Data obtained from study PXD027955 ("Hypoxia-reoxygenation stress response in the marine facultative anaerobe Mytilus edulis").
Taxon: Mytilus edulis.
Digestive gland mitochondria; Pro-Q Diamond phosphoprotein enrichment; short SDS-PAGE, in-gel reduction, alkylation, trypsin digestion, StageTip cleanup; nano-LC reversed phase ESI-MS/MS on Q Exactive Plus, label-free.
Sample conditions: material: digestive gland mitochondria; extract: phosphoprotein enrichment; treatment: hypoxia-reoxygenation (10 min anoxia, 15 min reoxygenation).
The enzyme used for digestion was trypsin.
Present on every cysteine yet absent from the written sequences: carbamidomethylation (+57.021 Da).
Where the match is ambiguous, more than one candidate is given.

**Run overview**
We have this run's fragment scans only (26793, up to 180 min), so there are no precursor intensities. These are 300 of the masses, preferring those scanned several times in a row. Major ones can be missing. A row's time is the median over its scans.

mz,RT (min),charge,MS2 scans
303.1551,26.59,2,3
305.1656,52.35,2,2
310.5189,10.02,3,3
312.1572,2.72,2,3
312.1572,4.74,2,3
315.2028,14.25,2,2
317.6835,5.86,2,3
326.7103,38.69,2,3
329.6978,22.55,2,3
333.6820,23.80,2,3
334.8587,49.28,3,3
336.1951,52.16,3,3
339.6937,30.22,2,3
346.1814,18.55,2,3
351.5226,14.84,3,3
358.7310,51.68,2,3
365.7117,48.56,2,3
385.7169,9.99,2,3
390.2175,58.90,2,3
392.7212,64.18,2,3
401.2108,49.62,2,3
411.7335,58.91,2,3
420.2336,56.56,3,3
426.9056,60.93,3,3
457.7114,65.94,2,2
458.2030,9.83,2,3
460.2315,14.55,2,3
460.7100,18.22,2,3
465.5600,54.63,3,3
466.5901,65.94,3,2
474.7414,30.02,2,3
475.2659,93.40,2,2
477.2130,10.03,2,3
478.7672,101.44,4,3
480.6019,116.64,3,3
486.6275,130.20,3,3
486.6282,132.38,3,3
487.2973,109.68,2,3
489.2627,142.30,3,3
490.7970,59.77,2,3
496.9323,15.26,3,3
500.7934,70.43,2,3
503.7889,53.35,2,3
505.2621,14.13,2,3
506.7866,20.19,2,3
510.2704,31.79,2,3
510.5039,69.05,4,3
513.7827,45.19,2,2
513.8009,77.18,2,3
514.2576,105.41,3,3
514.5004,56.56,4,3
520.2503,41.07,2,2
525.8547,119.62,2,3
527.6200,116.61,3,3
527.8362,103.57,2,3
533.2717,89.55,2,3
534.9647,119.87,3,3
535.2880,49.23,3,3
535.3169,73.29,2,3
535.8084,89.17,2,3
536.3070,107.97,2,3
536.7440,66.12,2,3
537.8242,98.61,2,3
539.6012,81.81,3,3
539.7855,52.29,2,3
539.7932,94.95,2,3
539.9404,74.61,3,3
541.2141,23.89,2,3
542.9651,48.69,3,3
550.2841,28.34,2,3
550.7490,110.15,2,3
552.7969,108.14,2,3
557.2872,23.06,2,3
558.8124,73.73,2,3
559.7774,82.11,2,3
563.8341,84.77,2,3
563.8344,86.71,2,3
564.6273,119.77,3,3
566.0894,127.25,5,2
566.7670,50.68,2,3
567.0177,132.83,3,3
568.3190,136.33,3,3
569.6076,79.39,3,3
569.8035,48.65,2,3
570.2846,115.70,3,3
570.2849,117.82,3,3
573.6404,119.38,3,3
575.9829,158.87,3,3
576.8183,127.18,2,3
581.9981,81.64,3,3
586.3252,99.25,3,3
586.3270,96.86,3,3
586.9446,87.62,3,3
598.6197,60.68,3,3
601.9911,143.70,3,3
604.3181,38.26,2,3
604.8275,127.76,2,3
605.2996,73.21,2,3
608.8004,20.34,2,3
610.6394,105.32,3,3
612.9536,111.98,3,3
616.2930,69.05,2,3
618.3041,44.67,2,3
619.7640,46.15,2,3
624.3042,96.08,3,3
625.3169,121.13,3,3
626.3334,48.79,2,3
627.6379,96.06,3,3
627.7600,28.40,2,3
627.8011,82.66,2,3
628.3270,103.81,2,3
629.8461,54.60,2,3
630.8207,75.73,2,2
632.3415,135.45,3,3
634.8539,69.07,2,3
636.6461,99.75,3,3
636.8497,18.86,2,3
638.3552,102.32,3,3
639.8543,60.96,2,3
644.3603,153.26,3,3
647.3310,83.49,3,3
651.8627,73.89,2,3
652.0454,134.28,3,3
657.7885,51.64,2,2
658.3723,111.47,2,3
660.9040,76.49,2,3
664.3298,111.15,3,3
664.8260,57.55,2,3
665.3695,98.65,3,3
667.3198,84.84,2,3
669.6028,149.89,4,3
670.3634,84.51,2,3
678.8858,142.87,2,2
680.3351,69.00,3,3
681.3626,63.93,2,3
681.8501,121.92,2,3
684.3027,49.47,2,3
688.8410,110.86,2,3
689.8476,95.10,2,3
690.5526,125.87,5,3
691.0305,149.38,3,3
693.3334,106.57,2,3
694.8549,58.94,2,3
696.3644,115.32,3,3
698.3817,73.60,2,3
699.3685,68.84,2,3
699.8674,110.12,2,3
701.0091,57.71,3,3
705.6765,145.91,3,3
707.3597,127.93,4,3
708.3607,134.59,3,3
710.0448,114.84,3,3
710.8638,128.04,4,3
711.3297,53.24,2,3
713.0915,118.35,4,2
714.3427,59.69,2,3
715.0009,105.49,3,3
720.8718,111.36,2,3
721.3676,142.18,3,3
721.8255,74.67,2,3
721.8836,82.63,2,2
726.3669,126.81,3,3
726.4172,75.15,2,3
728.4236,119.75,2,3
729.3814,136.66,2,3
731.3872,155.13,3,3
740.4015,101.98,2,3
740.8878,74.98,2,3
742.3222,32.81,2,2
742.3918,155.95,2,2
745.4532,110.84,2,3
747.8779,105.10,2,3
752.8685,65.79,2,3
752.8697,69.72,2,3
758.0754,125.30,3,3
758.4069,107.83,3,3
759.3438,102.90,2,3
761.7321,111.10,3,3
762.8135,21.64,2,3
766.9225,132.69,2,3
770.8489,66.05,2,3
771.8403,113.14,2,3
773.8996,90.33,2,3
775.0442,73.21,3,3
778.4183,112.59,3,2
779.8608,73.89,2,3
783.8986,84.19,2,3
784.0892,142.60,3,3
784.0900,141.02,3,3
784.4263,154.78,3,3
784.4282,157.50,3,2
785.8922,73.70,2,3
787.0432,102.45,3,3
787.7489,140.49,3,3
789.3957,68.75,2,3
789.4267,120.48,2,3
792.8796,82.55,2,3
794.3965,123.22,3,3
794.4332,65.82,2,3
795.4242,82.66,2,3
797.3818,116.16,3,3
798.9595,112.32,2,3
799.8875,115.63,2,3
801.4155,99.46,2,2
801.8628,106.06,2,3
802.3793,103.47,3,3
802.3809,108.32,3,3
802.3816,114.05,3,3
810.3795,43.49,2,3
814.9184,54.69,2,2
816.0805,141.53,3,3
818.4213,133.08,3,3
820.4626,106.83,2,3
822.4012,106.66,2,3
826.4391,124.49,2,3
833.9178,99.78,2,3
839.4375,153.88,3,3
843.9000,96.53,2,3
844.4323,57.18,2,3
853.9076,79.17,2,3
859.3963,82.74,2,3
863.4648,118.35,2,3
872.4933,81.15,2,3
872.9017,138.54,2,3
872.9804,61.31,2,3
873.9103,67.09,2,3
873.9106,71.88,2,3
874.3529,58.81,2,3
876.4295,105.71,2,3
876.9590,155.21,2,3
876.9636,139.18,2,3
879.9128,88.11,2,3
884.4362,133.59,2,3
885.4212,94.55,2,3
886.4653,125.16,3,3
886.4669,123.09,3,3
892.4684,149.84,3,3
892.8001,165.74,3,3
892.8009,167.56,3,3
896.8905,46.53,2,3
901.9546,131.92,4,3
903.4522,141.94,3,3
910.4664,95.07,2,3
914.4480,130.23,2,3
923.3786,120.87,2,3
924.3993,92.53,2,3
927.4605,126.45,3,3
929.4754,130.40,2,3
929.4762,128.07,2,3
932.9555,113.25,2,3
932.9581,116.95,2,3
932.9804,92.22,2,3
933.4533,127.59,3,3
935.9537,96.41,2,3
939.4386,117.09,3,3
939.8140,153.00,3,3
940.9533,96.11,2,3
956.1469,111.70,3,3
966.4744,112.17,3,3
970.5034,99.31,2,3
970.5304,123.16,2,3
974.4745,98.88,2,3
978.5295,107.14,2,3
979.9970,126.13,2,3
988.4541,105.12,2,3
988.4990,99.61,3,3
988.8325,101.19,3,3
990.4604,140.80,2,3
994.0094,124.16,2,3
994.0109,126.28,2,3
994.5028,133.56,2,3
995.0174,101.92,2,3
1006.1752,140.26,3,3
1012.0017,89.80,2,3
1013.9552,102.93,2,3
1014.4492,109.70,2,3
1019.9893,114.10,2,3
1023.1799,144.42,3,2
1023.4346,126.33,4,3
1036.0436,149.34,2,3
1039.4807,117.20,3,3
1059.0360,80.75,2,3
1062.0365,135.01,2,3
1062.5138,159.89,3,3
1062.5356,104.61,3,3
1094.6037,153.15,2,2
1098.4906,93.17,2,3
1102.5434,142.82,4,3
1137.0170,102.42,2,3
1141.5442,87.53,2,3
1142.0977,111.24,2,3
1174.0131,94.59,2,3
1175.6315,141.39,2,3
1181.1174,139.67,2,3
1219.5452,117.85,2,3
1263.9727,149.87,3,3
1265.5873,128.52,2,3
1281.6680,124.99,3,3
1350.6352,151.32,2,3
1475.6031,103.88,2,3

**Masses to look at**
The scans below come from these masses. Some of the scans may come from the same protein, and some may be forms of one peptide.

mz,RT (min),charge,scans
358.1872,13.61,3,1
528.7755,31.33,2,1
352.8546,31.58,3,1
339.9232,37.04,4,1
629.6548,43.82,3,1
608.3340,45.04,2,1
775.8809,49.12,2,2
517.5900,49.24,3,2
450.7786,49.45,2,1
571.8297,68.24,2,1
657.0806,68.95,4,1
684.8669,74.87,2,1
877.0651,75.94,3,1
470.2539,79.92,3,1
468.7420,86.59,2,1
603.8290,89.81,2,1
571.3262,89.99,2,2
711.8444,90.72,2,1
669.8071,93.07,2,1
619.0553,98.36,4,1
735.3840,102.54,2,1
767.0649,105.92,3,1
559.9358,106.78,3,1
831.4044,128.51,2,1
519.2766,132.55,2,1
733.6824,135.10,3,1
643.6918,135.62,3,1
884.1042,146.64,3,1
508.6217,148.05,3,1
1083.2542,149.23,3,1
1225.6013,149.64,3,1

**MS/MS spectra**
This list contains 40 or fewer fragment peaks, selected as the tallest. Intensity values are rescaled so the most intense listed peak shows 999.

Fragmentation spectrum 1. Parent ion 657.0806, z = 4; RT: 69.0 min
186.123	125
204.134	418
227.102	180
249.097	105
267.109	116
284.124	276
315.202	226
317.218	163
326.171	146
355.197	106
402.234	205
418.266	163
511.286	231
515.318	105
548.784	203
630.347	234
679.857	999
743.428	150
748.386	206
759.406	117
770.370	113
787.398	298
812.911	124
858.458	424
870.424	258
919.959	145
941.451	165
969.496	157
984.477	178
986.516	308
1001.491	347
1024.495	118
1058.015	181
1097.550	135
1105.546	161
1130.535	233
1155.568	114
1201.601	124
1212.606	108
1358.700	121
Interpretation: KGPEVFEVDEHPRPQTTMETLGK
Assignment confidence: secure, 99%
Labelled peaks: b2 (186.123), y2 (204.134), int(PE) (227.102), int(EH-H2O) (249.097), int(EH) (267.109), int(GPE) (284.124), y3 (317.218), int(PEV) (326.171), y4 (418.266), b5 (511.286), y12 2+ (679.857), y13 2+ (748.386), a7 (759.406), b20 3+ (770.370), b7 (787.398), y14 2+ (812.911), y15 2+ (870.424), y16 2+ (919.959), y17 2+ (984.477), b9 (1001.491), y18 2+ (1058.015), y10 (1105.546), b10 (1130.535), y12 (1358.700)

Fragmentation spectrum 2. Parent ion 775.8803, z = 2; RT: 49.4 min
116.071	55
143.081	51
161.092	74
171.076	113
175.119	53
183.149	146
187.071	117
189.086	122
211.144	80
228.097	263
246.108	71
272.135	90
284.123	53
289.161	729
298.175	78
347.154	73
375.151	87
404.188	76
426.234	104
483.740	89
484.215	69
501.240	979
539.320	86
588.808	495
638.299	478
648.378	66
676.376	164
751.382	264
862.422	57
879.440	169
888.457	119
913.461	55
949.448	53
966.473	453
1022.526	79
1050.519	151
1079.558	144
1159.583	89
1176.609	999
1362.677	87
Interpretation: STGEPLSQLHPDNR
Assignment confidence: secure, 99%
Labelled peaks: a2 (161.092), b2-H2O (171.076), y1 (175.119), int(PL-CO) (183.149), int(GE) (187.071), b2 (189.086), int(PL) (211.144), b3-H2O (228.097), b3 (246.108), y2-NH3 (272.135), int(GEP) (284.123), y2 (289.161), int(PLS) (298.175), a4 (347.154), b4 (375.151), y3 (404.188), int(PLSQ) (426.234), y8 2+ (483.740), y4-NH3 (484.215), y4 (501.240), int(PLSQL) (539.320), y10 2+ (588.808), y5 (638.299), int(PLSQLH) (676.376), y6 (751.382), y7-NH3 (862.422), y7 (879.440), b9 (913.461), y8-NH3 (949.448), y8 (966.473), a10 (1022.526), b10 (1050.519), y9 (1079.558), y10-NH3 (1159.583), y10 (1176.609), y12 (1362.677)

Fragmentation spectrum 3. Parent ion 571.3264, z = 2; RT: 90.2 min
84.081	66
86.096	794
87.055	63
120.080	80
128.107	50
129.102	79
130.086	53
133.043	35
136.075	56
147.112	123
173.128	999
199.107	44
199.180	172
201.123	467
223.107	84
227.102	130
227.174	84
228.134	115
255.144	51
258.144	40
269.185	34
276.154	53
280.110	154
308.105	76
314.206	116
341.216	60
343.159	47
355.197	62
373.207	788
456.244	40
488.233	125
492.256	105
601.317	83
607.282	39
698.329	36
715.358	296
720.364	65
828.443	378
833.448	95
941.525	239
Interpretation: SIILNLDPEK
Assignment confidence: secure, 99%
Labelled peaks: imm(K-NH3) (84.081), imm(L/I) (86.096), imm(N) (87.055), y1-H2O (129.102), y1-NH3 (130.086), y1 (147.112), a2 (173.128), int(PE-CO) (199.107), int(II-CO) (199.180), b2 (201.123), int(PE) (227.102), int(II) (227.174), int(LN) (228.134), y2-H2O (258.144), y2 (276.154), b3 (314.206), int(ILN) (341.216), int(NLD) (343.159), y3-H2O (355.197), y3 (373.207), int(LNLD) (456.244), y4 (488.233), y5 (601.317), y6-NH3 (698.329), y6 (715.358), y7 (828.443), y8 (941.525)

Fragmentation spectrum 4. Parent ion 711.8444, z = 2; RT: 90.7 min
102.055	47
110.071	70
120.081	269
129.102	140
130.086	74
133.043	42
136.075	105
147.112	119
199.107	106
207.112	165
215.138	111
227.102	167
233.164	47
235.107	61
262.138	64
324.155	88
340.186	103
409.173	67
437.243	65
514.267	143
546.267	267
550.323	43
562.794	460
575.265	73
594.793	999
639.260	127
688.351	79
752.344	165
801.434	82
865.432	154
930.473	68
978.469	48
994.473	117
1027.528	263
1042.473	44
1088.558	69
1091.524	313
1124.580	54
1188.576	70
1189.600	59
Interpretation: unassigned

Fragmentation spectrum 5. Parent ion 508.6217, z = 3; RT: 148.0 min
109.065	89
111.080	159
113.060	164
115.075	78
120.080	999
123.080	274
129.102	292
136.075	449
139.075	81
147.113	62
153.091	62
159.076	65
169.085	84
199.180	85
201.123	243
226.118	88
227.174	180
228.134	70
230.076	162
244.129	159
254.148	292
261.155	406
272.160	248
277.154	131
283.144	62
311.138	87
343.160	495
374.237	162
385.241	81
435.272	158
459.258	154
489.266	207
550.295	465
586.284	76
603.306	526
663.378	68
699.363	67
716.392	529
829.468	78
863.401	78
Interpretation: ASLLYFILNDLNK
Assignment confidence: secure, 99%
Labelled peaks: imm(F) (120.080), y1-H2O (129.102), imm(Y) (136.075), y1 (147.113), b2 (159.076), int(LL-CO) (199.180), int(SL) (201.123), int(LL) (227.174), int(LN) (228.134), int(ND) (230.076), y2-NH3 (244.129), b3-H2O (254.148), y2 (261.155), b3 (272.160), int(LY) (277.154), int(YF-CO) (283.144), int(YF) (311.138), int(LND) (343.160), y3 (374.237), b4 (385.241), y4 (489.266), y5-NH3 (586.284), y5 (603.306), y6-NH3 (699.363), y6 (716.392), y7 (829.468)

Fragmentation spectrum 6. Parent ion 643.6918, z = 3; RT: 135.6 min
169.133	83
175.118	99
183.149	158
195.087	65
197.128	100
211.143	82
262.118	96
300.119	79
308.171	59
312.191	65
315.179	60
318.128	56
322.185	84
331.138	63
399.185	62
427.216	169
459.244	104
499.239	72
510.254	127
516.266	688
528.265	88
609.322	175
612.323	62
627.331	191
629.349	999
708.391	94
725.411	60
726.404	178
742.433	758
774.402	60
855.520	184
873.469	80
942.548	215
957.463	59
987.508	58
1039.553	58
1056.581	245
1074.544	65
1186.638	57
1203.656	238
Interpretation: VPLTDTVFNSLIIGHFR
Assignment confidence: probable, 95%
Labelled peaks: a2 (169.133), y1 (175.118), int(PL-CO) (183.149), int(GH) (195.087), b2 (197.128), int(PL) (211.143), int(FN) (262.118), int(TDT-H2O) (300.119), int(IGH) (308.171), int(PLT) (312.191), y5 2+ (315.179), int(TDT) (318.128), y2 (322.185), int(PLTD) (427.216), y3 (459.244), y4-NH3 (499.239), y4 (516.266), int(PLTDT) (528.265), b6-H2O (609.322), y5-NH3 (612.323), b6 (627.331), y5 (629.349), b7-H2O (708.391), y6-NH3 (725.411), b7 (726.404), y6 (742.433), y7 (855.520), b8 (873.469), y8 (942.548), b9 (987.508), b10 (1074.544), y10-NH3 (1186.638), y10 (1203.656)

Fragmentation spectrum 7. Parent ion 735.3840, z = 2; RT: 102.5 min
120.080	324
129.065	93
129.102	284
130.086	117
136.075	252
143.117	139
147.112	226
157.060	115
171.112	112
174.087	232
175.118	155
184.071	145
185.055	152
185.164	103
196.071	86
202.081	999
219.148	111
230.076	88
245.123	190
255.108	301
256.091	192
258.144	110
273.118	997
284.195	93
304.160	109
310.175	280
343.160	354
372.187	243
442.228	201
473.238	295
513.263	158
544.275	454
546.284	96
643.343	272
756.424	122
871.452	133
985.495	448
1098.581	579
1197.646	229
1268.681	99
Interpretation: NSAVLNDIVAYYK
Assignment confidence: secure, 99%
Labelled peaks: y1-H2O (129.102), y1-NH3 (130.086), imm(Y) (136.075), int(AV-CO) (143.117), y1 (147.112), int(AV) (171.112), a2 (174.087), b2-H2O (184.071), b2-NH3 (185.055), b2 (202.081), int(ND) (230.076), a3 (245.123), b3-H2O (255.108), b3-NH3 (256.091), int(SAV) (258.144), b3 (273.118), int(AVL) (284.195), y2 (310.175), int(LND) (343.160), b4 (372.187), int(VLND) (442.228), y3 (473.238), y4 (544.275), y5 (643.343), y6 (756.424), y7 (871.452), y8 (985.495), y9 (1098.581), y10 (1197.646), y11 (1268.681)

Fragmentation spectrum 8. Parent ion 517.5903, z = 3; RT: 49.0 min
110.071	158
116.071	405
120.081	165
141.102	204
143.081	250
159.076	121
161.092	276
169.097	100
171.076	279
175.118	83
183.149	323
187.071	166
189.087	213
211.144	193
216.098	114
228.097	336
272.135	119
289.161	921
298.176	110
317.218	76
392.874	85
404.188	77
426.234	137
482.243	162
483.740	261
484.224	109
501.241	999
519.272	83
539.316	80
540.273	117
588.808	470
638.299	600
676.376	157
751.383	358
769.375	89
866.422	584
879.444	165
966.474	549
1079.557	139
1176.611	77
Same neutral mass as scan 2, in a different charge state and at about the same time. Recurring here: that scan's y5, y6, y7, y8, y8 2+, y9, y10 and y10 2+.
Interpretation: STGEPLSQLHPDNR
Assignment confidence: secure, 99%
Labelled peaks: imm(H) (110.071), int(TG) (159.076), a2 (161.092), b2-H2O (171.076), y1 (175.118), int(PL-CO) (183.149), int(GE) (187.071), b2 (189.087), int(PL) (211.144), int(SQ) (216.098), b3-H2O (228.097), y2-NH3 (272.135), y2 (289.161), int(PLS) (298.176), y3 (404.188), int(PLSQ) (426.234), y8 2+ (483.740), y4 (501.241), int(PLSQL) (539.316), y10 2+ (588.808), y5 (638.299), int(PLSQLH) (676.376), y6 (751.383), y7 (879.444), y8 (966.474), y9 (1079.557), y10 (1176.611)

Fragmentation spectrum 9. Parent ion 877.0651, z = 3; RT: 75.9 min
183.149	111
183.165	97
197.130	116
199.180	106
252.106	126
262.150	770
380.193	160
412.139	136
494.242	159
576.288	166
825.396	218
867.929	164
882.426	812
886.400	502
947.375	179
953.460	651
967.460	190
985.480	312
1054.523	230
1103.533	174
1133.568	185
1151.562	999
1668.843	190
Interpretation: EIHNTQYVACM(ox)NPTAGSFTIDSR via the M+1 peak
Assignment confidence: probable, 85%
Close rivals: EIHNTQYVACM(ox)N(deam)PTAGSFTIDSR, outside chance, 5%
The extra dalton could be deamidation or an isotope peak.
Labelled peaks for the first candidate: int(HN) (252.106), y2 (262.150), b3 (380.193), b4 (494.242), y11 2+ (576.288), y7 (825.396), y8 (882.426), b7 (886.400), y9 (953.460), b8-H2O (967.460), b8 (985.480), y10 (1054.523), y11-H2O (1133.568), y11 (1151.562)

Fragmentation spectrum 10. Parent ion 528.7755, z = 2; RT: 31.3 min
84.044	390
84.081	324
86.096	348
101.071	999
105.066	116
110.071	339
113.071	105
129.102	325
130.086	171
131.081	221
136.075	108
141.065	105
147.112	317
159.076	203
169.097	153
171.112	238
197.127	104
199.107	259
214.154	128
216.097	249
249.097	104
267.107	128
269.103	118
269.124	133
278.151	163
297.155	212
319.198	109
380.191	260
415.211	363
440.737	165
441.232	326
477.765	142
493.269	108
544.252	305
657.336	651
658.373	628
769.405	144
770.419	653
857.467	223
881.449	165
Interpretation: ASQILEHMK
Assignment confidence: probable, 90%
Labelled peaks: imm(E-H2O) (84.044), imm(K-NH3) (84.081), imm(L/I) (86.096), imm(Q) (101.071), imm(H) (110.071), y1-H2O (129.102), y1-NH3 (130.086), a2 (131.081), b2-H2O (141.065), y1 (147.112), b2 (159.076), int(SQ) (216.097), int(EH-H2O) (249.097), int(EH) (267.107), int(HM) (269.103), b3-H2O (269.124), y2 (278.151), int(LEH) (380.191), y3 (415.211), y7-H2O 2+ (440.737), y7-NH3 2+ (441.232), y4 (544.252), y5 (657.336), y6 (770.419), y7-NH3 (881.449)

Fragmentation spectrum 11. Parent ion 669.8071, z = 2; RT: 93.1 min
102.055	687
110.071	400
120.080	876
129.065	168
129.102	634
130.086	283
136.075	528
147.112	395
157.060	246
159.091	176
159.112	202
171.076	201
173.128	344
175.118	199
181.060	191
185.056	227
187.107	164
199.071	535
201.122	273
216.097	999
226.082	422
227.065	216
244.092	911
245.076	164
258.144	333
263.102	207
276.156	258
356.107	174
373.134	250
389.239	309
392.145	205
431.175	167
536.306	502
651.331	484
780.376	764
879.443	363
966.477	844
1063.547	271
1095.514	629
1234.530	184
Interpretation: NEESVEDFLEK
Assignment confidence: secure, 99%
Labelled peaks: imm(E) (102.055), imm(F) (120.080), y1-H2O (129.102), y1-NH3 (130.086), y1 (147.112), int(SV-CO) (159.112), int(SV) (187.107), a2 (216.097), b2-H2O (226.082), b2-NH3 (227.065), b2 (244.092), int(ED) (245.076), y2-H2O (258.144), int(DF) (263.102), y2 (276.156), b3-NH3 (356.107), b3 (373.134), y3 (389.239), int(EDF) (392.145), int(SVED) (431.175), y4 (536.306), y5 (651.331), y6 (780.376), y7 (879.443), y8 (966.477), y9 (1095.514)

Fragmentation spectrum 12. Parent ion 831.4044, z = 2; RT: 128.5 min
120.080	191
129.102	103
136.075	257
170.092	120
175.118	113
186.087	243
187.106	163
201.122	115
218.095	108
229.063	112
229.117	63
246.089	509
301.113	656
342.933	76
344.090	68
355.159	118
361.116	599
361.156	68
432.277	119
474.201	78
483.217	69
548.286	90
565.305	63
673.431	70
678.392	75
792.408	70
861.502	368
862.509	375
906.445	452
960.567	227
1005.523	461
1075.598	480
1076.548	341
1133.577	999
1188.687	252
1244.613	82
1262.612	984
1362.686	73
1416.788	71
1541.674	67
Interpretation: ANDVEGAVNMLELMR
Assignment confidence: secure, 99%
Labelled peaks: y1 (175.118), b2 (186.087), int(VE-CO) (201.122), int(NM-CO) (218.095), int(VE) (229.117), int(NM) (246.089), b3 (301.113), y4 (548.286), y6 (792.408), y7 (906.445), y8 (1005.523), y9 (1076.548), y10 (1133.577), y11-H2O (1244.613), y11 (1262.612)

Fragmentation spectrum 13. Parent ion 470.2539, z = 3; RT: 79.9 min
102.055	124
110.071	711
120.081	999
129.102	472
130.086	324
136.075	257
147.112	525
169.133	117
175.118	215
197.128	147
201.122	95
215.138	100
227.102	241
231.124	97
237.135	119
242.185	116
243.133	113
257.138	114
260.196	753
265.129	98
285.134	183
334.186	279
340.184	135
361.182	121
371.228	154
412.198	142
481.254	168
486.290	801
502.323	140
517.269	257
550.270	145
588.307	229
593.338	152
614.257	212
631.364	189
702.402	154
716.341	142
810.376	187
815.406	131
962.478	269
Interpretation: LPVHFVDDPELK
Assignment confidence: secure, 99%
Labelled peaks: imm(E) (102.055), imm(H) (110.071), imm(F) (120.081), y1-H2O (129.102), y1-NH3 (130.086), y1 (147.112), int(PV-CO) (169.133), int(PV) (197.128), int(EL-CO) (215.138), int(PE) (227.102), int(VH) (237.135), y2-H2O (242.185), int(EL) (243.133), int(HF-CO) (257.138), y2 (260.196), int(HF) (285.134), int(PVH) (334.186), int(PEL) (340.184), y3-H2O (371.228), int(PVHF) (481.254), y4 (486.290), y9 2+ (550.270), y6 (716.341), y7 (815.406), y8 (962.478)

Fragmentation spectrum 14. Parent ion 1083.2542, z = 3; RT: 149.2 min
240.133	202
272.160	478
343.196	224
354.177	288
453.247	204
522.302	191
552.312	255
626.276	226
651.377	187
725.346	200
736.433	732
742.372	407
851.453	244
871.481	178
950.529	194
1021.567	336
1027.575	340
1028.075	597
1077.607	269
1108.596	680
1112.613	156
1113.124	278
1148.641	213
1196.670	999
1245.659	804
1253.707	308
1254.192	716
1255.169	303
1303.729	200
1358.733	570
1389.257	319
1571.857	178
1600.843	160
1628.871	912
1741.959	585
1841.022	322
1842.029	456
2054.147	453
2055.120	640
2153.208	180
Interpretation: SALAEGNVNPAAVGGVVIGNVLHSAVDTIYIAR
Assignment confidence: secure, 99%
Labelled peaks: int(PAA) (240.133), b3 (272.160), b4 (343.196), int(NPAA) (354.177), int(PAAVGG) (453.247), y4 (522.302), b7-NH3 (626.276), b8-NH3 (725.346), y6 (736.433), b8 (742.372), y7 (851.453), y16 2+ (871.481), y8 (950.529), y9 (1021.567), y20 2+ (1027.575), y20 2+ isotope (1028.075), y10 (1108.596), y22 2+ (1112.613), y22 2+ isotope (1113.124), y24 2+ (1196.670), y11 (1245.659), y12 (1358.733), y14 (1571.857), y15 (1628.871), y16 (1741.959), y17 (1841.022), y17 isotope (1842.029), y20 (2054.147), y21 (2153.208)

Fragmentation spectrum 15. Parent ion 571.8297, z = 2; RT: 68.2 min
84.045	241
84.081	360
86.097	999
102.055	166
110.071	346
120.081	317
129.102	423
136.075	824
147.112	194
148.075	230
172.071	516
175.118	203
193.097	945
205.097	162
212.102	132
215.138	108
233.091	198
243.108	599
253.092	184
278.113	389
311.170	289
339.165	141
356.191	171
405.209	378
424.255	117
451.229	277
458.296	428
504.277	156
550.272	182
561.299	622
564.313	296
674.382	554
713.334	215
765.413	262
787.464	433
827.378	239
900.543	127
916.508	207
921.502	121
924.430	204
Interpretation: GNALLIGVGGSGK
Assignment confidence: secure, 99%
Labelled peaks: imm(K-NH3) (84.081), imm(L/I) (86.097), y1-H2O (129.102), y1 (147.112), b2 (172.071), b3 (243.108), b4-NH3 (339.165), b4 (356.191), y5 (405.209), y6 (504.277), y7 (561.299), y8 (674.382), y9 (787.464), y10 (900.543)

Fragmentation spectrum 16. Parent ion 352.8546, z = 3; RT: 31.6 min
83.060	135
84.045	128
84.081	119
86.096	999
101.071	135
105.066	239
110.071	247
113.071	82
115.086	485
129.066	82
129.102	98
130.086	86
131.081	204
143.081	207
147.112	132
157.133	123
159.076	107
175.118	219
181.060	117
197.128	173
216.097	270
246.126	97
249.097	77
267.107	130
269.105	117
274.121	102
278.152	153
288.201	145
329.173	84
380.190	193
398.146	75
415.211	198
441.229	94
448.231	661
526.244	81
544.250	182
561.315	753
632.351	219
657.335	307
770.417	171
Same neutral mass as scan 10, in a different charge state and at about the same time. Recurring here: that scan's b2, y1, y2, y3, y4, y5 and y6.
Interpretation: ASQILEHMK
Assignment confidence: secure, 99%
Labelled peaks: imm(E-H2O) (84.045), imm(K-NH3) (84.081), imm(L/I) (86.096), imm(Q) (101.071), imm(H) (110.071), y1-H2O (129.102), y1-NH3 (130.086), a2 (131.081), y1 (147.112), b2 (159.076), y2 (278.152), y5 2+ (329.173), int(LEH) (380.190), int(EHM) (398.146), y3 (415.211), y7-NH3 2+ (441.229), y4-H2O (526.244), y4 (544.250), y5 (657.335), y6 (770.417)

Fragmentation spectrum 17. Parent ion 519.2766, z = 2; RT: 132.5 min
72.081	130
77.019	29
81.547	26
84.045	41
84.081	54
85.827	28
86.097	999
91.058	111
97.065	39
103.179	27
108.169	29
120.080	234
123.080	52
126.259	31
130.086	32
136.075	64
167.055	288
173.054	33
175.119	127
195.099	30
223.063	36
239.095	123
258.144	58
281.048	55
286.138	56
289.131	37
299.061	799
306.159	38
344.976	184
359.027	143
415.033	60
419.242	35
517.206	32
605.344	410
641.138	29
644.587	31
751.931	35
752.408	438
Interpretation: DGLFSVIMR
Assignment confidence: secure, 99%
Labelled peaks: imm(V) (72.081), imm(L/I) (86.097), imm(F) (120.080), b2 (173.054), y1 (175.119), a3 (258.144), b3 (286.138), y2-NH3 (289.131), y2 (306.159), y3 (419.242), y5 (605.344), y6 (752.408)

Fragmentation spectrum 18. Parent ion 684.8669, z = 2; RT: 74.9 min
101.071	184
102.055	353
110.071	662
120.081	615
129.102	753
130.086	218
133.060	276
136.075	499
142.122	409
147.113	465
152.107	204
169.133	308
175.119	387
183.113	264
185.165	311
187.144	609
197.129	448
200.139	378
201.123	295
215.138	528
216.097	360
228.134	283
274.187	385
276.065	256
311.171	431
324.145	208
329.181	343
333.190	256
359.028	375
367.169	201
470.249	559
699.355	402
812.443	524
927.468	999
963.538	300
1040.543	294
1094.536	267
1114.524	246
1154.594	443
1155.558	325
Interpretation: LTNLDLTQHWK
Assignment confidence: secure, 99%
Labelled peaks: imm(Q) (101.071), imm(H) (110.071), y1-H2O (129.102), y1-NH3 (130.086), y1 (147.113), a2 (187.144), b2-H2O (197.129), int(NL-CO) (200.139), b2 (215.138), int(TN) (216.097), int(NL) (228.134), b3-H2O (311.171), int(HW) (324.145), b3 (329.181), y2 (333.190), int(TQH) (367.169), y3 (470.249), y5 (699.355), y6 (812.443), y7 (927.468), y8 (1040.543), y9 (1154.594)

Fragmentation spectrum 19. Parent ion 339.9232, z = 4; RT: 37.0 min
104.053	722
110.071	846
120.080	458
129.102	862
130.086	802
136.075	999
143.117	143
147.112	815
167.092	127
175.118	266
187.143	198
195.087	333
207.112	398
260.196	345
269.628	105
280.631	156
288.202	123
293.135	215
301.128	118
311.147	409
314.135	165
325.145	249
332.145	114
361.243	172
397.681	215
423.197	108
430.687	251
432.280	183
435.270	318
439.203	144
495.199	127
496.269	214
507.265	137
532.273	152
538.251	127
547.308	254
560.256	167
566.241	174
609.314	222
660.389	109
Interpretation: MAYHGHIDATLK
Assignment confidence: secure, 99%
Labelled peaks: imm(M) (104.053), imm(H) (110.071), y1-H2O (129.102), y1-NH3 (130.086), imm(Y) (136.075), y1 (147.112), int(HG-CO) (167.092), int(HG) (195.087), y2 (260.196), int(YH) (301.128), int(HGH) (332.145), y3 (361.243), int(GHID) (423.197), y4 (432.280), y9 2+ (496.269), y5 (547.308), y6 (660.389)

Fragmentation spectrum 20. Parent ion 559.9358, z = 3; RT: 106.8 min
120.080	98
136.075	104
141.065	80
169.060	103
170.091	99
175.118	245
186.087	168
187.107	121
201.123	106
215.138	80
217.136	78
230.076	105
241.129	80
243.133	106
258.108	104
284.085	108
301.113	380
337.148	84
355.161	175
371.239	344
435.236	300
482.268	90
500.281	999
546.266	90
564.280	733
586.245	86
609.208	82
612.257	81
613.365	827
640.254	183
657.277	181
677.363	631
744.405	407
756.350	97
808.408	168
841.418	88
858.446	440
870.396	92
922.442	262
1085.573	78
Relative to scan 12, the neutral mass is about 15.99 Da heavier. Recurring here: that scan's b2, b3 and y1. Shifted by that mass: that scan's y4 to 564.280, y6 to 808.408, y7 to 922.442.
Interpretation: ANDVEGAVNMLELM(ox)R
Assignment confidence: secure, 99%
Labelled peaks: b2-NH3 (169.060), y1 (175.118), b2 (186.087), int(LE-CO) (215.138), int(ND) (230.076), int(LE) (243.133), int(EGA) (258.108), b3-NH3 (284.085), b3 (301.113), y3-CH4SO (371.239), y3 (435.236), y4-CH4SO (500.281), y4-H2O (546.266), y4 (564.280), b6 (586.245), y5-CH4SO (613.365), b7-NH3 (640.254), b7 (657.277), y5 (677.363), y6-CH4SO (744.405), b8 (756.350), y6 (808.408), y7-CH4SO (858.446), b9 (870.396), y7 (922.442), y10-CH4SO (1085.573)

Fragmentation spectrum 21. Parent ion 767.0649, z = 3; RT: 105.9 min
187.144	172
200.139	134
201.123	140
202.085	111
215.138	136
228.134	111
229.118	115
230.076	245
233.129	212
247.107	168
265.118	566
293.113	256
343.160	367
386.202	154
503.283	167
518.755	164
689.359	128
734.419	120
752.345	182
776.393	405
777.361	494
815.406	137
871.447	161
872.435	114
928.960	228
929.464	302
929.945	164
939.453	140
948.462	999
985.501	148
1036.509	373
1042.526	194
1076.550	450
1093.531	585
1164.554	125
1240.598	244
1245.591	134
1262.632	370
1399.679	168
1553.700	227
Interpretation: LTNLDLTQHWKPVMEVMSR via the M+1 peak
Assignment confidence: secure, 98%
Labelled peaks: a2 (187.144), b2 (215.138), int(NLD) (343.160), y6 (752.345), y14 2+ (871.447), y15 2+ (928.960), y15 2+ isotope (929.464), y8 (948.462), y16 2+ (985.501), y17 2+ (1042.526), y9 (1076.550), y10-NH3 (1245.591), y10 (1262.632), y11 (1399.679)

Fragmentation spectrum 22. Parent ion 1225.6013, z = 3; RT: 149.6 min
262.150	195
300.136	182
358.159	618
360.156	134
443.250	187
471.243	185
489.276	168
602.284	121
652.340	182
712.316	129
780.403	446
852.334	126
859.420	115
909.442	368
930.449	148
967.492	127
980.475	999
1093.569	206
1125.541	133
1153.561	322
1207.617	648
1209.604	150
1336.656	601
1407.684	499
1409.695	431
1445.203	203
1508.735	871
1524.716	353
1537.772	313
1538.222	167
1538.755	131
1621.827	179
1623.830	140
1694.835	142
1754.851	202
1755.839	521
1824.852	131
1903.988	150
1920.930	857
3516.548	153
Interpretation: LEDLMWAALTDSHTGLPMAITAENLAEQYNISR
Assignment confidence: secure, 99%
Labelled peaks: y2 (262.150), int(PMA) (300.136), b3 (358.159), int(DLM) (360.156), a4 (443.250), b4 (471.243), y4 (489.276), b5 (602.284), y5 (652.340), y6 (780.403), y7 (909.442), b8 (930.449), y8 (980.475), y9 (1093.569), b21-H2O 2+ (1125.541), y10 (1207.617), y11 (1336.656), y12 (1407.684), y13 (1508.735), y14 (1621.827), b16 (1754.851), y17 (1920.930)

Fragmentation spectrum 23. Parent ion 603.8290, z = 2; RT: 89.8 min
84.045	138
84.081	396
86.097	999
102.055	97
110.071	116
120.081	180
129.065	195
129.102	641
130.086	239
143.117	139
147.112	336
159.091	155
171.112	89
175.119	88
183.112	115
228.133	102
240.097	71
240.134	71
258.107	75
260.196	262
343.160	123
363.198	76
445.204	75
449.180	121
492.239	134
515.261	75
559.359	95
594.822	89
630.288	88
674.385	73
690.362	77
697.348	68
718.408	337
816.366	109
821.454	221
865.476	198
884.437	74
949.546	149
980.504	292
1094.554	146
Interpretation: EQKFDWILK
Assignment confidence: secure, 99%
Labelled peaks: imm(E-H2O) (84.045), imm(K-NH3) (84.081), imm(L/I) (86.097), a1 (102.055), imm(F) (120.081), y1-H2O (129.102), y1-NH3 (130.086), y1 (147.112), imm(W) (159.091), b2-H2O (240.097), b2 (258.107), y2 (260.196), int(FDW) (449.180), b4-H2O (515.261), y4 (559.359), precursor-H2O 2+ (594.822), b5-H2O (630.288), y5 (674.385), b6-H2O (816.366), y6 (821.454), y7 (949.546)
Apparently also in the isolation window: LNDFLLETSR, 2+, precursor 604.32. Ions: y1 (175.119), b2 (228.133), b3 (343.160), y3 (363.198), y4 (492.239), y6 (718.408), y7 (865.476), y8 (980.504)

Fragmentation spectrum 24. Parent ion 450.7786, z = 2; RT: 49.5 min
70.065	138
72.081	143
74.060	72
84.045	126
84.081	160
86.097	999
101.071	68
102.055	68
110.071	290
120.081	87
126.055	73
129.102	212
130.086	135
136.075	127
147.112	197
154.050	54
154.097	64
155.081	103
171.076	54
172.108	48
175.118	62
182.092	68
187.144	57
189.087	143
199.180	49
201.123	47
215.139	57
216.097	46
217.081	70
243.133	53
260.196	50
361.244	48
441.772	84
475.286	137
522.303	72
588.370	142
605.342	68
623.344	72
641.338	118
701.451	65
Interpretation: QALLNTIK
Assignment confidence: secure, 99%
Labelled peaks: imm(T) (74.060), imm(Q-NH3) (84.045), imm(K-NH3) (84.081), imm(L/I) (86.097), a1 (101.071), y1-H2O (129.102), y1-NH3 (130.086), y1 (147.112), a2 (172.108), b2-H2O (182.092), int(TI-CO) (187.144), int(TI) (215.139), int(NT) (216.097), y2 (260.196), y3 (361.244), precursor-H2O 2+ (441.772), y4 (475.286), b5-H2O (522.303), y5 (588.370), b6-H2O (623.344), y6 (701.451)

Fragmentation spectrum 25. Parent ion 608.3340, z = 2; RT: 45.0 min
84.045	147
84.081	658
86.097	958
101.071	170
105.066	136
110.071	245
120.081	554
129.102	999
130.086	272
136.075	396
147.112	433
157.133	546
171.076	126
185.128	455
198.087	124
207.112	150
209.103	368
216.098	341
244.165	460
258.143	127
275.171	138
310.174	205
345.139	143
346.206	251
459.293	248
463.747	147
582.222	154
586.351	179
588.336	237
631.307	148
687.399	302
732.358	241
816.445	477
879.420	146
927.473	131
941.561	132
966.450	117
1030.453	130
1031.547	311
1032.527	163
Interpretation: LASQEVELAQK
Assignment confidence: secure, 99%
Labelled peaks: imm(E-H2O) (84.045), imm(K-NH3) (84.081), imm(L/I) (86.097), imm(Q) (101.071), y1-H2O (129.102), y1-NH3 (130.086), y1 (147.112), a2 (157.133), b2 (185.128), int(SQ-H2O) (198.087), int(SQ) (216.098), a3 (244.165), y2-NH3 (258.143), y2 (275.171), int(SQE) (345.139), y3 (346.206), y4 (459.293), y8-H2O 2+ (463.747), y5 (588.336), y6 (687.399), y7 (816.445), y8-NH3 (927.473), y9 (1031.547)

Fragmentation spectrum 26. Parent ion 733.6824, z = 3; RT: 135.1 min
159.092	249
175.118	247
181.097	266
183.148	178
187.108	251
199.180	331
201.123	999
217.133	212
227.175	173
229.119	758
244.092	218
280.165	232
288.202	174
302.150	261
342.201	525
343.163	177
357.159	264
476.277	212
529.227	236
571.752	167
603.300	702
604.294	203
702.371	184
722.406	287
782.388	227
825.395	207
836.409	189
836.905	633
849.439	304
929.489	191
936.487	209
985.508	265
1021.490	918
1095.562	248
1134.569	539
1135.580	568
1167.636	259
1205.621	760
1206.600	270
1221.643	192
Interpretation: (pyro)-QPVSDQPMQALGDFVHQYR
Assignment confidence: probable, 90%
Labelled peaks: y1 (175.118), a2 (181.097), a3 (280.165), y4 2+ (302.150), int(QPM) (357.159), y4 (603.300), y5 (702.371), y14-H2O 2+ (836.409), y14-NH3 2+ (836.905), y6 (849.439), y8 (1021.490), y9 (1134.569), y9 isotope (1135.580), y10 (1205.621)

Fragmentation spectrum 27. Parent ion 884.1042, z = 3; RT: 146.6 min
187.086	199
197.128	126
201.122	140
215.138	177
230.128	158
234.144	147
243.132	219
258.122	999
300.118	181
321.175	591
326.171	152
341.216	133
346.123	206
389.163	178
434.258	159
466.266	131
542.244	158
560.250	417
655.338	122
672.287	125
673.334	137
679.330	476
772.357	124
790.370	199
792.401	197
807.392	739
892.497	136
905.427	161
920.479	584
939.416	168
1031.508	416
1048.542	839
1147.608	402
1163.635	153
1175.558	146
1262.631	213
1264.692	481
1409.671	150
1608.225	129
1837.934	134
Interpretation: TSEELIETLEDNQVQLQNMLSSK via the M+1 peak
Assignment confidence: probable, 90%
Labelled peaks: int(TL-H2O) (197.128), int(LS) (201.122), int(TL) (215.138), y2 (234.144), int(EL) (243.132), b3-H2O (300.118), y3 (321.175), int(VQL) (341.216), int(SEE) (346.123), y4 (434.258), b5-H2O (542.244), b5 (560.250), b6 (673.334), y6 (679.330), y7-NH3 (790.370), y7 (807.392), y8 (920.479), y9-NH3 (1031.508), y9 (1048.542), y10 (1147.608)

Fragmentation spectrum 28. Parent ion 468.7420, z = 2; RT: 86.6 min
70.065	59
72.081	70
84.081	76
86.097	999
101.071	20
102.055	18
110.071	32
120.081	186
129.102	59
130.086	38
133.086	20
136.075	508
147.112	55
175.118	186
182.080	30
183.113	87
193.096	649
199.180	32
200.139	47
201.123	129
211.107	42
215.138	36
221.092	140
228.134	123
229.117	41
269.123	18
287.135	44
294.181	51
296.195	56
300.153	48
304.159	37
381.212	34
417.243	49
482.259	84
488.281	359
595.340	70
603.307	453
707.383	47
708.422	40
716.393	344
Interpretation: GYLDALER
Assignment confidence: secure, 99%
Labelled peaks: imm(L/I) (86.097), imm(E) (102.055), imm(Y) (136.075), y1 (175.118), a2 (193.096), int(LD-CO) (201.123), b2 (221.092), int(LD) (229.117), y2-NH3 (287.135), int(LDA) (300.153), y2 (304.159), y3 (417.243), y4 (488.281), y5 (603.307), y6 (716.393)

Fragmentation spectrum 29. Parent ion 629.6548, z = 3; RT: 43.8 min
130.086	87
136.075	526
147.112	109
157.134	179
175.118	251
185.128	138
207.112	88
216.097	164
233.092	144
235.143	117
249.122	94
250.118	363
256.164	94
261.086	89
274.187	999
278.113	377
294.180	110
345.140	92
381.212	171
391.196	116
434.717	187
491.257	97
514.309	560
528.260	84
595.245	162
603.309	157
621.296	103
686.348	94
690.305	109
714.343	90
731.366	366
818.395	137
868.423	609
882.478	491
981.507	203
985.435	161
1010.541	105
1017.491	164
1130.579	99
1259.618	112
Against scan 25, the neutral mass is about 671.29 Da heavier. Recurring here: scan 25's b2 and y1. Moved by the same mass: scan 25's y3 to 1017.491 (y9 here), y4 to 1130.579 (y10 here), y5 to 1259.618 (y11 here).
Interpretation: LASQEVELAQKNEDANK
Assignment confidence: probable, 90%
Labelled peaks: y1-NH3 (130.086), y1 (147.112), a2 (157.134), b2 (185.128), y6 (690.305), y7 (818.395), y9 (1017.491), y10 (1130.579), y11 (1259.618)

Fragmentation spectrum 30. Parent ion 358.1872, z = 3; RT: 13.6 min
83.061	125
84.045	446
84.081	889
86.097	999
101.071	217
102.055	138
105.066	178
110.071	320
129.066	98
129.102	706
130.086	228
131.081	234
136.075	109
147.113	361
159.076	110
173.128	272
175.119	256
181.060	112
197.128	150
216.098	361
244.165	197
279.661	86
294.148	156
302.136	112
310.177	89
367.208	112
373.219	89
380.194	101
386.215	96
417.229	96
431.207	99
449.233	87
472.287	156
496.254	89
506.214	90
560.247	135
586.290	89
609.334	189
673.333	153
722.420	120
Against scan 16, this peptide measures about 16.00 Da heavier. Recurring here: scan 16's b2 and y1. Moved by the same mass: scan 16's y2 to 294.148, y3 to 431.207, y4 to 560.247, y5 to 673.333.
Interpretation: ASQILEHM(ox)K
Assignment confidence: secure, 99%
Labelled peaks: imm(E-H2O) (84.045), imm(K-NH3) (84.081), imm(L/I) (86.097), imm(Q) (101.071), imm(E) (102.055), imm(H) (110.071), y1-H2O (129.102), y1-NH3 (130.086), a2 (131.081), y1 (147.113), b2 (159.076), y2 (294.148), y3-CH4SO (367.208), int(LEH) (380.194), y3 (431.207), y7-NH3 2+ (449.233), y4-CH4SO (496.254), y4 (560.247), y5-CH4SO (609.334), y5 (673.333), y6-CH4SO (722.420)

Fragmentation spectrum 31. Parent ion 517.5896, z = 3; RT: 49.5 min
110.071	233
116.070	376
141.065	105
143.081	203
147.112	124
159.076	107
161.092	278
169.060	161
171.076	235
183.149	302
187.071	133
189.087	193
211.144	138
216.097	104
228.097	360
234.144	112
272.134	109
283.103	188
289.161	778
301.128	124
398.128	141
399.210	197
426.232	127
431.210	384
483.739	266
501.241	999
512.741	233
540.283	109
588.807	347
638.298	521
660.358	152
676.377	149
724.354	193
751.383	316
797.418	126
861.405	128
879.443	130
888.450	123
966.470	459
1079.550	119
Same neutral mass as scan 2, at another charge and at about the same time. Shared peaks include that scan's y4, y5, y6, y7, y8, y8 2+, y9 and y10 2+.
Interpretation: STGEPLSQLHPDNR
Assignment confidence: secure, 99%
Labelled peaks: imm(H) (110.071), int(TG-H2O) (141.065), int(TG) (159.076), a2 (161.092), int(GE-H2O) (169.060), b2-H2O (171.076), int(PL-CO) (183.149), int(GE) (187.071), b2 (189.087), int(PL) (211.144), int(SQ) (216.097), b3-H2O (228.097), y2-NH3 (272.134), y2 (289.161), int(PLSQ) (426.232), y8 2+ (483.739), y4 (501.241), y9 2+ (540.283), y10 2+ (588.807), y5 (638.298), int(PLSQLH) (676.377), y6 (751.383), y7 (879.443), y8 (966.470), y9 (1079.550)

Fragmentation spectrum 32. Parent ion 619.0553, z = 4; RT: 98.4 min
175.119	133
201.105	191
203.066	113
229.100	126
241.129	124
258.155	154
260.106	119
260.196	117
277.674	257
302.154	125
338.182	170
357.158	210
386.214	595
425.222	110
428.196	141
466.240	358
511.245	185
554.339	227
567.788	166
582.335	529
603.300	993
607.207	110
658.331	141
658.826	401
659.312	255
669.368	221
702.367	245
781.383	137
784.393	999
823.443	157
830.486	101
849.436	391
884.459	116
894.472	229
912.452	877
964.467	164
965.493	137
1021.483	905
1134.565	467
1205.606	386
Relative to scan 26, this peptide measures about 274.17 Da heavier. The peaks in common include scan 26's y1, y4, y4 2+, y5, y6, y8, y9 and y10.
Interpretation: TRQPVSDQPMQALGDFVHQYR
Assignment confidence: secure, 99%
Labelled peaks: y1 (175.119), int(PM-CO) (201.105), int(SD) (203.066), int(PM) (229.100), b2-NH3 (241.129), b2 (258.155), int(MQ) (260.106), y4 2+ (302.154), y2 (338.182), int(QPM) (357.158), b3 (386.214), y6 2+ (425.222), int(PMQA) (428.196), y3 (466.240), y8 2+ (511.245), a5 (554.339), y9 2+ (567.788), b5 (582.335), y4 (603.300), y11-H2O 2+ (658.331), y11-NH3 2+ (658.826), b6 (669.368), y5 (702.367), y13 2+ (781.383), b7 (784.393), y6 (849.436), a8 (884.459), b8 (912.452), y7 (964.467), y8 (1021.483), y9 (1134.565), y10 (1205.606)

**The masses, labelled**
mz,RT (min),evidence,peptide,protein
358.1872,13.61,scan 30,ASQILEHM(ox)K,LRPPRC (A0A8S3TNW7)
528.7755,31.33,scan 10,ASQILEHMK,LRPPRC (A0A8S3TNW7)
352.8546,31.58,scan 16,ASQILEHMK,LRPPRC (A0A8S3TNW7)
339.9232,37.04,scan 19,MAYHGHIDATLK,LRPPRC (A0A8S3TNW7)
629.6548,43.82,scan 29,LASQEVELAQKNEDANK,Uncharacterized protein (A0A8S3QMV5)
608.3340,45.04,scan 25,LASQEVELAQK,Uncharacterized protein (A0A8S3QMV5)
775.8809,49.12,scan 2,STGEPLSQLHPDNR,LRPPRC (A0A8S3TNW7)
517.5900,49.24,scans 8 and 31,STGEPLSQLHPDNR,LRPPRC (A0A8S3TNW7)
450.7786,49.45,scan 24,QALLNTIK,Uncharacterized protein (A0A8S3QMV5)
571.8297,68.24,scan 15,GNALLIGVGGSGK,Uncharacterized protein (A0A8S3QMV5)
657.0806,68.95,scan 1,KGPEVFEVDEHPRPQTTMETLGK,ACAA2 (A0A8S3QVF9)
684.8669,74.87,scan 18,LTNLDLTQHWK,LRPPRC (A0A8S3TNW7)
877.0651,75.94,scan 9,EIHNTQYVACM(ox)NPTAGSFTIDSR via the M+1 peak,Uncharacterized protein (A0A8S3QMV5)
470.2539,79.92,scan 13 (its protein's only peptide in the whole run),LPVHFVDDPELK,"Ubiquinone biosynthesis protein COQ4 homolog, mitochondrial (A0A8S3R9T7) (rests on one peptide)"
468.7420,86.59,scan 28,GYLDALER,a variant or close relative of Uncharacterized protein (A0A8S3QMV5)
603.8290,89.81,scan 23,EQKFDWILK,LRPPRC (A0A8S3TNW7)
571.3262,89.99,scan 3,SIILNLDPEK,LRPPRC (A0A8S3TNW7)
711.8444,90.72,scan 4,unassigned,-
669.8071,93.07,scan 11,NEESVEDFLEK,LRPPRC (A0A8S3TNW7)
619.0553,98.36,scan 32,TRQPVSDQPMQALGDFVHQYR,LRPPRC (A0A8S3TNW7)
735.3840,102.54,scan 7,NSAVLNDIVAYYK,LRPPRC (A0A8S3TNW7)
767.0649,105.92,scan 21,LTNLDLTQHWKPVMEVMSR via the M+1 peak,LRPPRC (A0A8S3TNW7)
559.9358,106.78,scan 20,ANDVEGAVNMLELM(ox)R,LRPPRC (A0A8S3TNW7)
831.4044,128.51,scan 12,ANDVEGAVNMLELMR,LRPPRC (A0A8S3TNW7)
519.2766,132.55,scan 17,DGLFSVIMR,Uncharacterized protein (A0A8S3QMV5)
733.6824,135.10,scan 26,(pyro)-QPVSDQPMQALGDFVHQYR,LRPPRC (A0A8S3TNW7)
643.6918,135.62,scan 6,VPLTDTVFNSLIIGHFR,LRPPRC (A0A8S3TNW7)
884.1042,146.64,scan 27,TSEELIETLEDNQVQLQNMLSSK via the M+1 peak,a variant or close relative of Uncharacterized protein (A0A8S3QMV5)
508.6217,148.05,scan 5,ASLLYFILNDLNK,Uncharacterized protein (A0A8S3QMV5)
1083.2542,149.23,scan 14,SALAEGNVNPAAVGGVVIGNVLHSAVDTIYIAR,a variant or close relative of ACAA2 (A0A8S3QVF9)
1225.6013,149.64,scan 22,LEDLMWAALTDSHTGLPMAITAENLAEQYNISR,ACAA2 (A0A8S3QVF9)

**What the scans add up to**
- Scans 1, 14 and 22: 3 peptides of ACAA2 (MEDL_11755, A0A8S3QVF9) or of its close relatives.
- Scans 2, 3, 6, 7, 8, 10, 11, 12, 16, 18, 19, 20, 21, 23, 26, 30, 31 and 32: 13 peptides of LRPPRC (MEDL_48051, A0A8S3TNW7). These scans cover residues 67-87, 118-131, 205-213, 217-248, 338-349, 367-376, 405-413, 477-487, 533-551 and 571-583 of its 1488 residues.
- Scans 5, 9, 15, 17, 24, 25, 27, 28 and 29: 9 peptides of Uncharacterized protein (MEDL_9947, A0A8S3QMV5) or of its close relatives.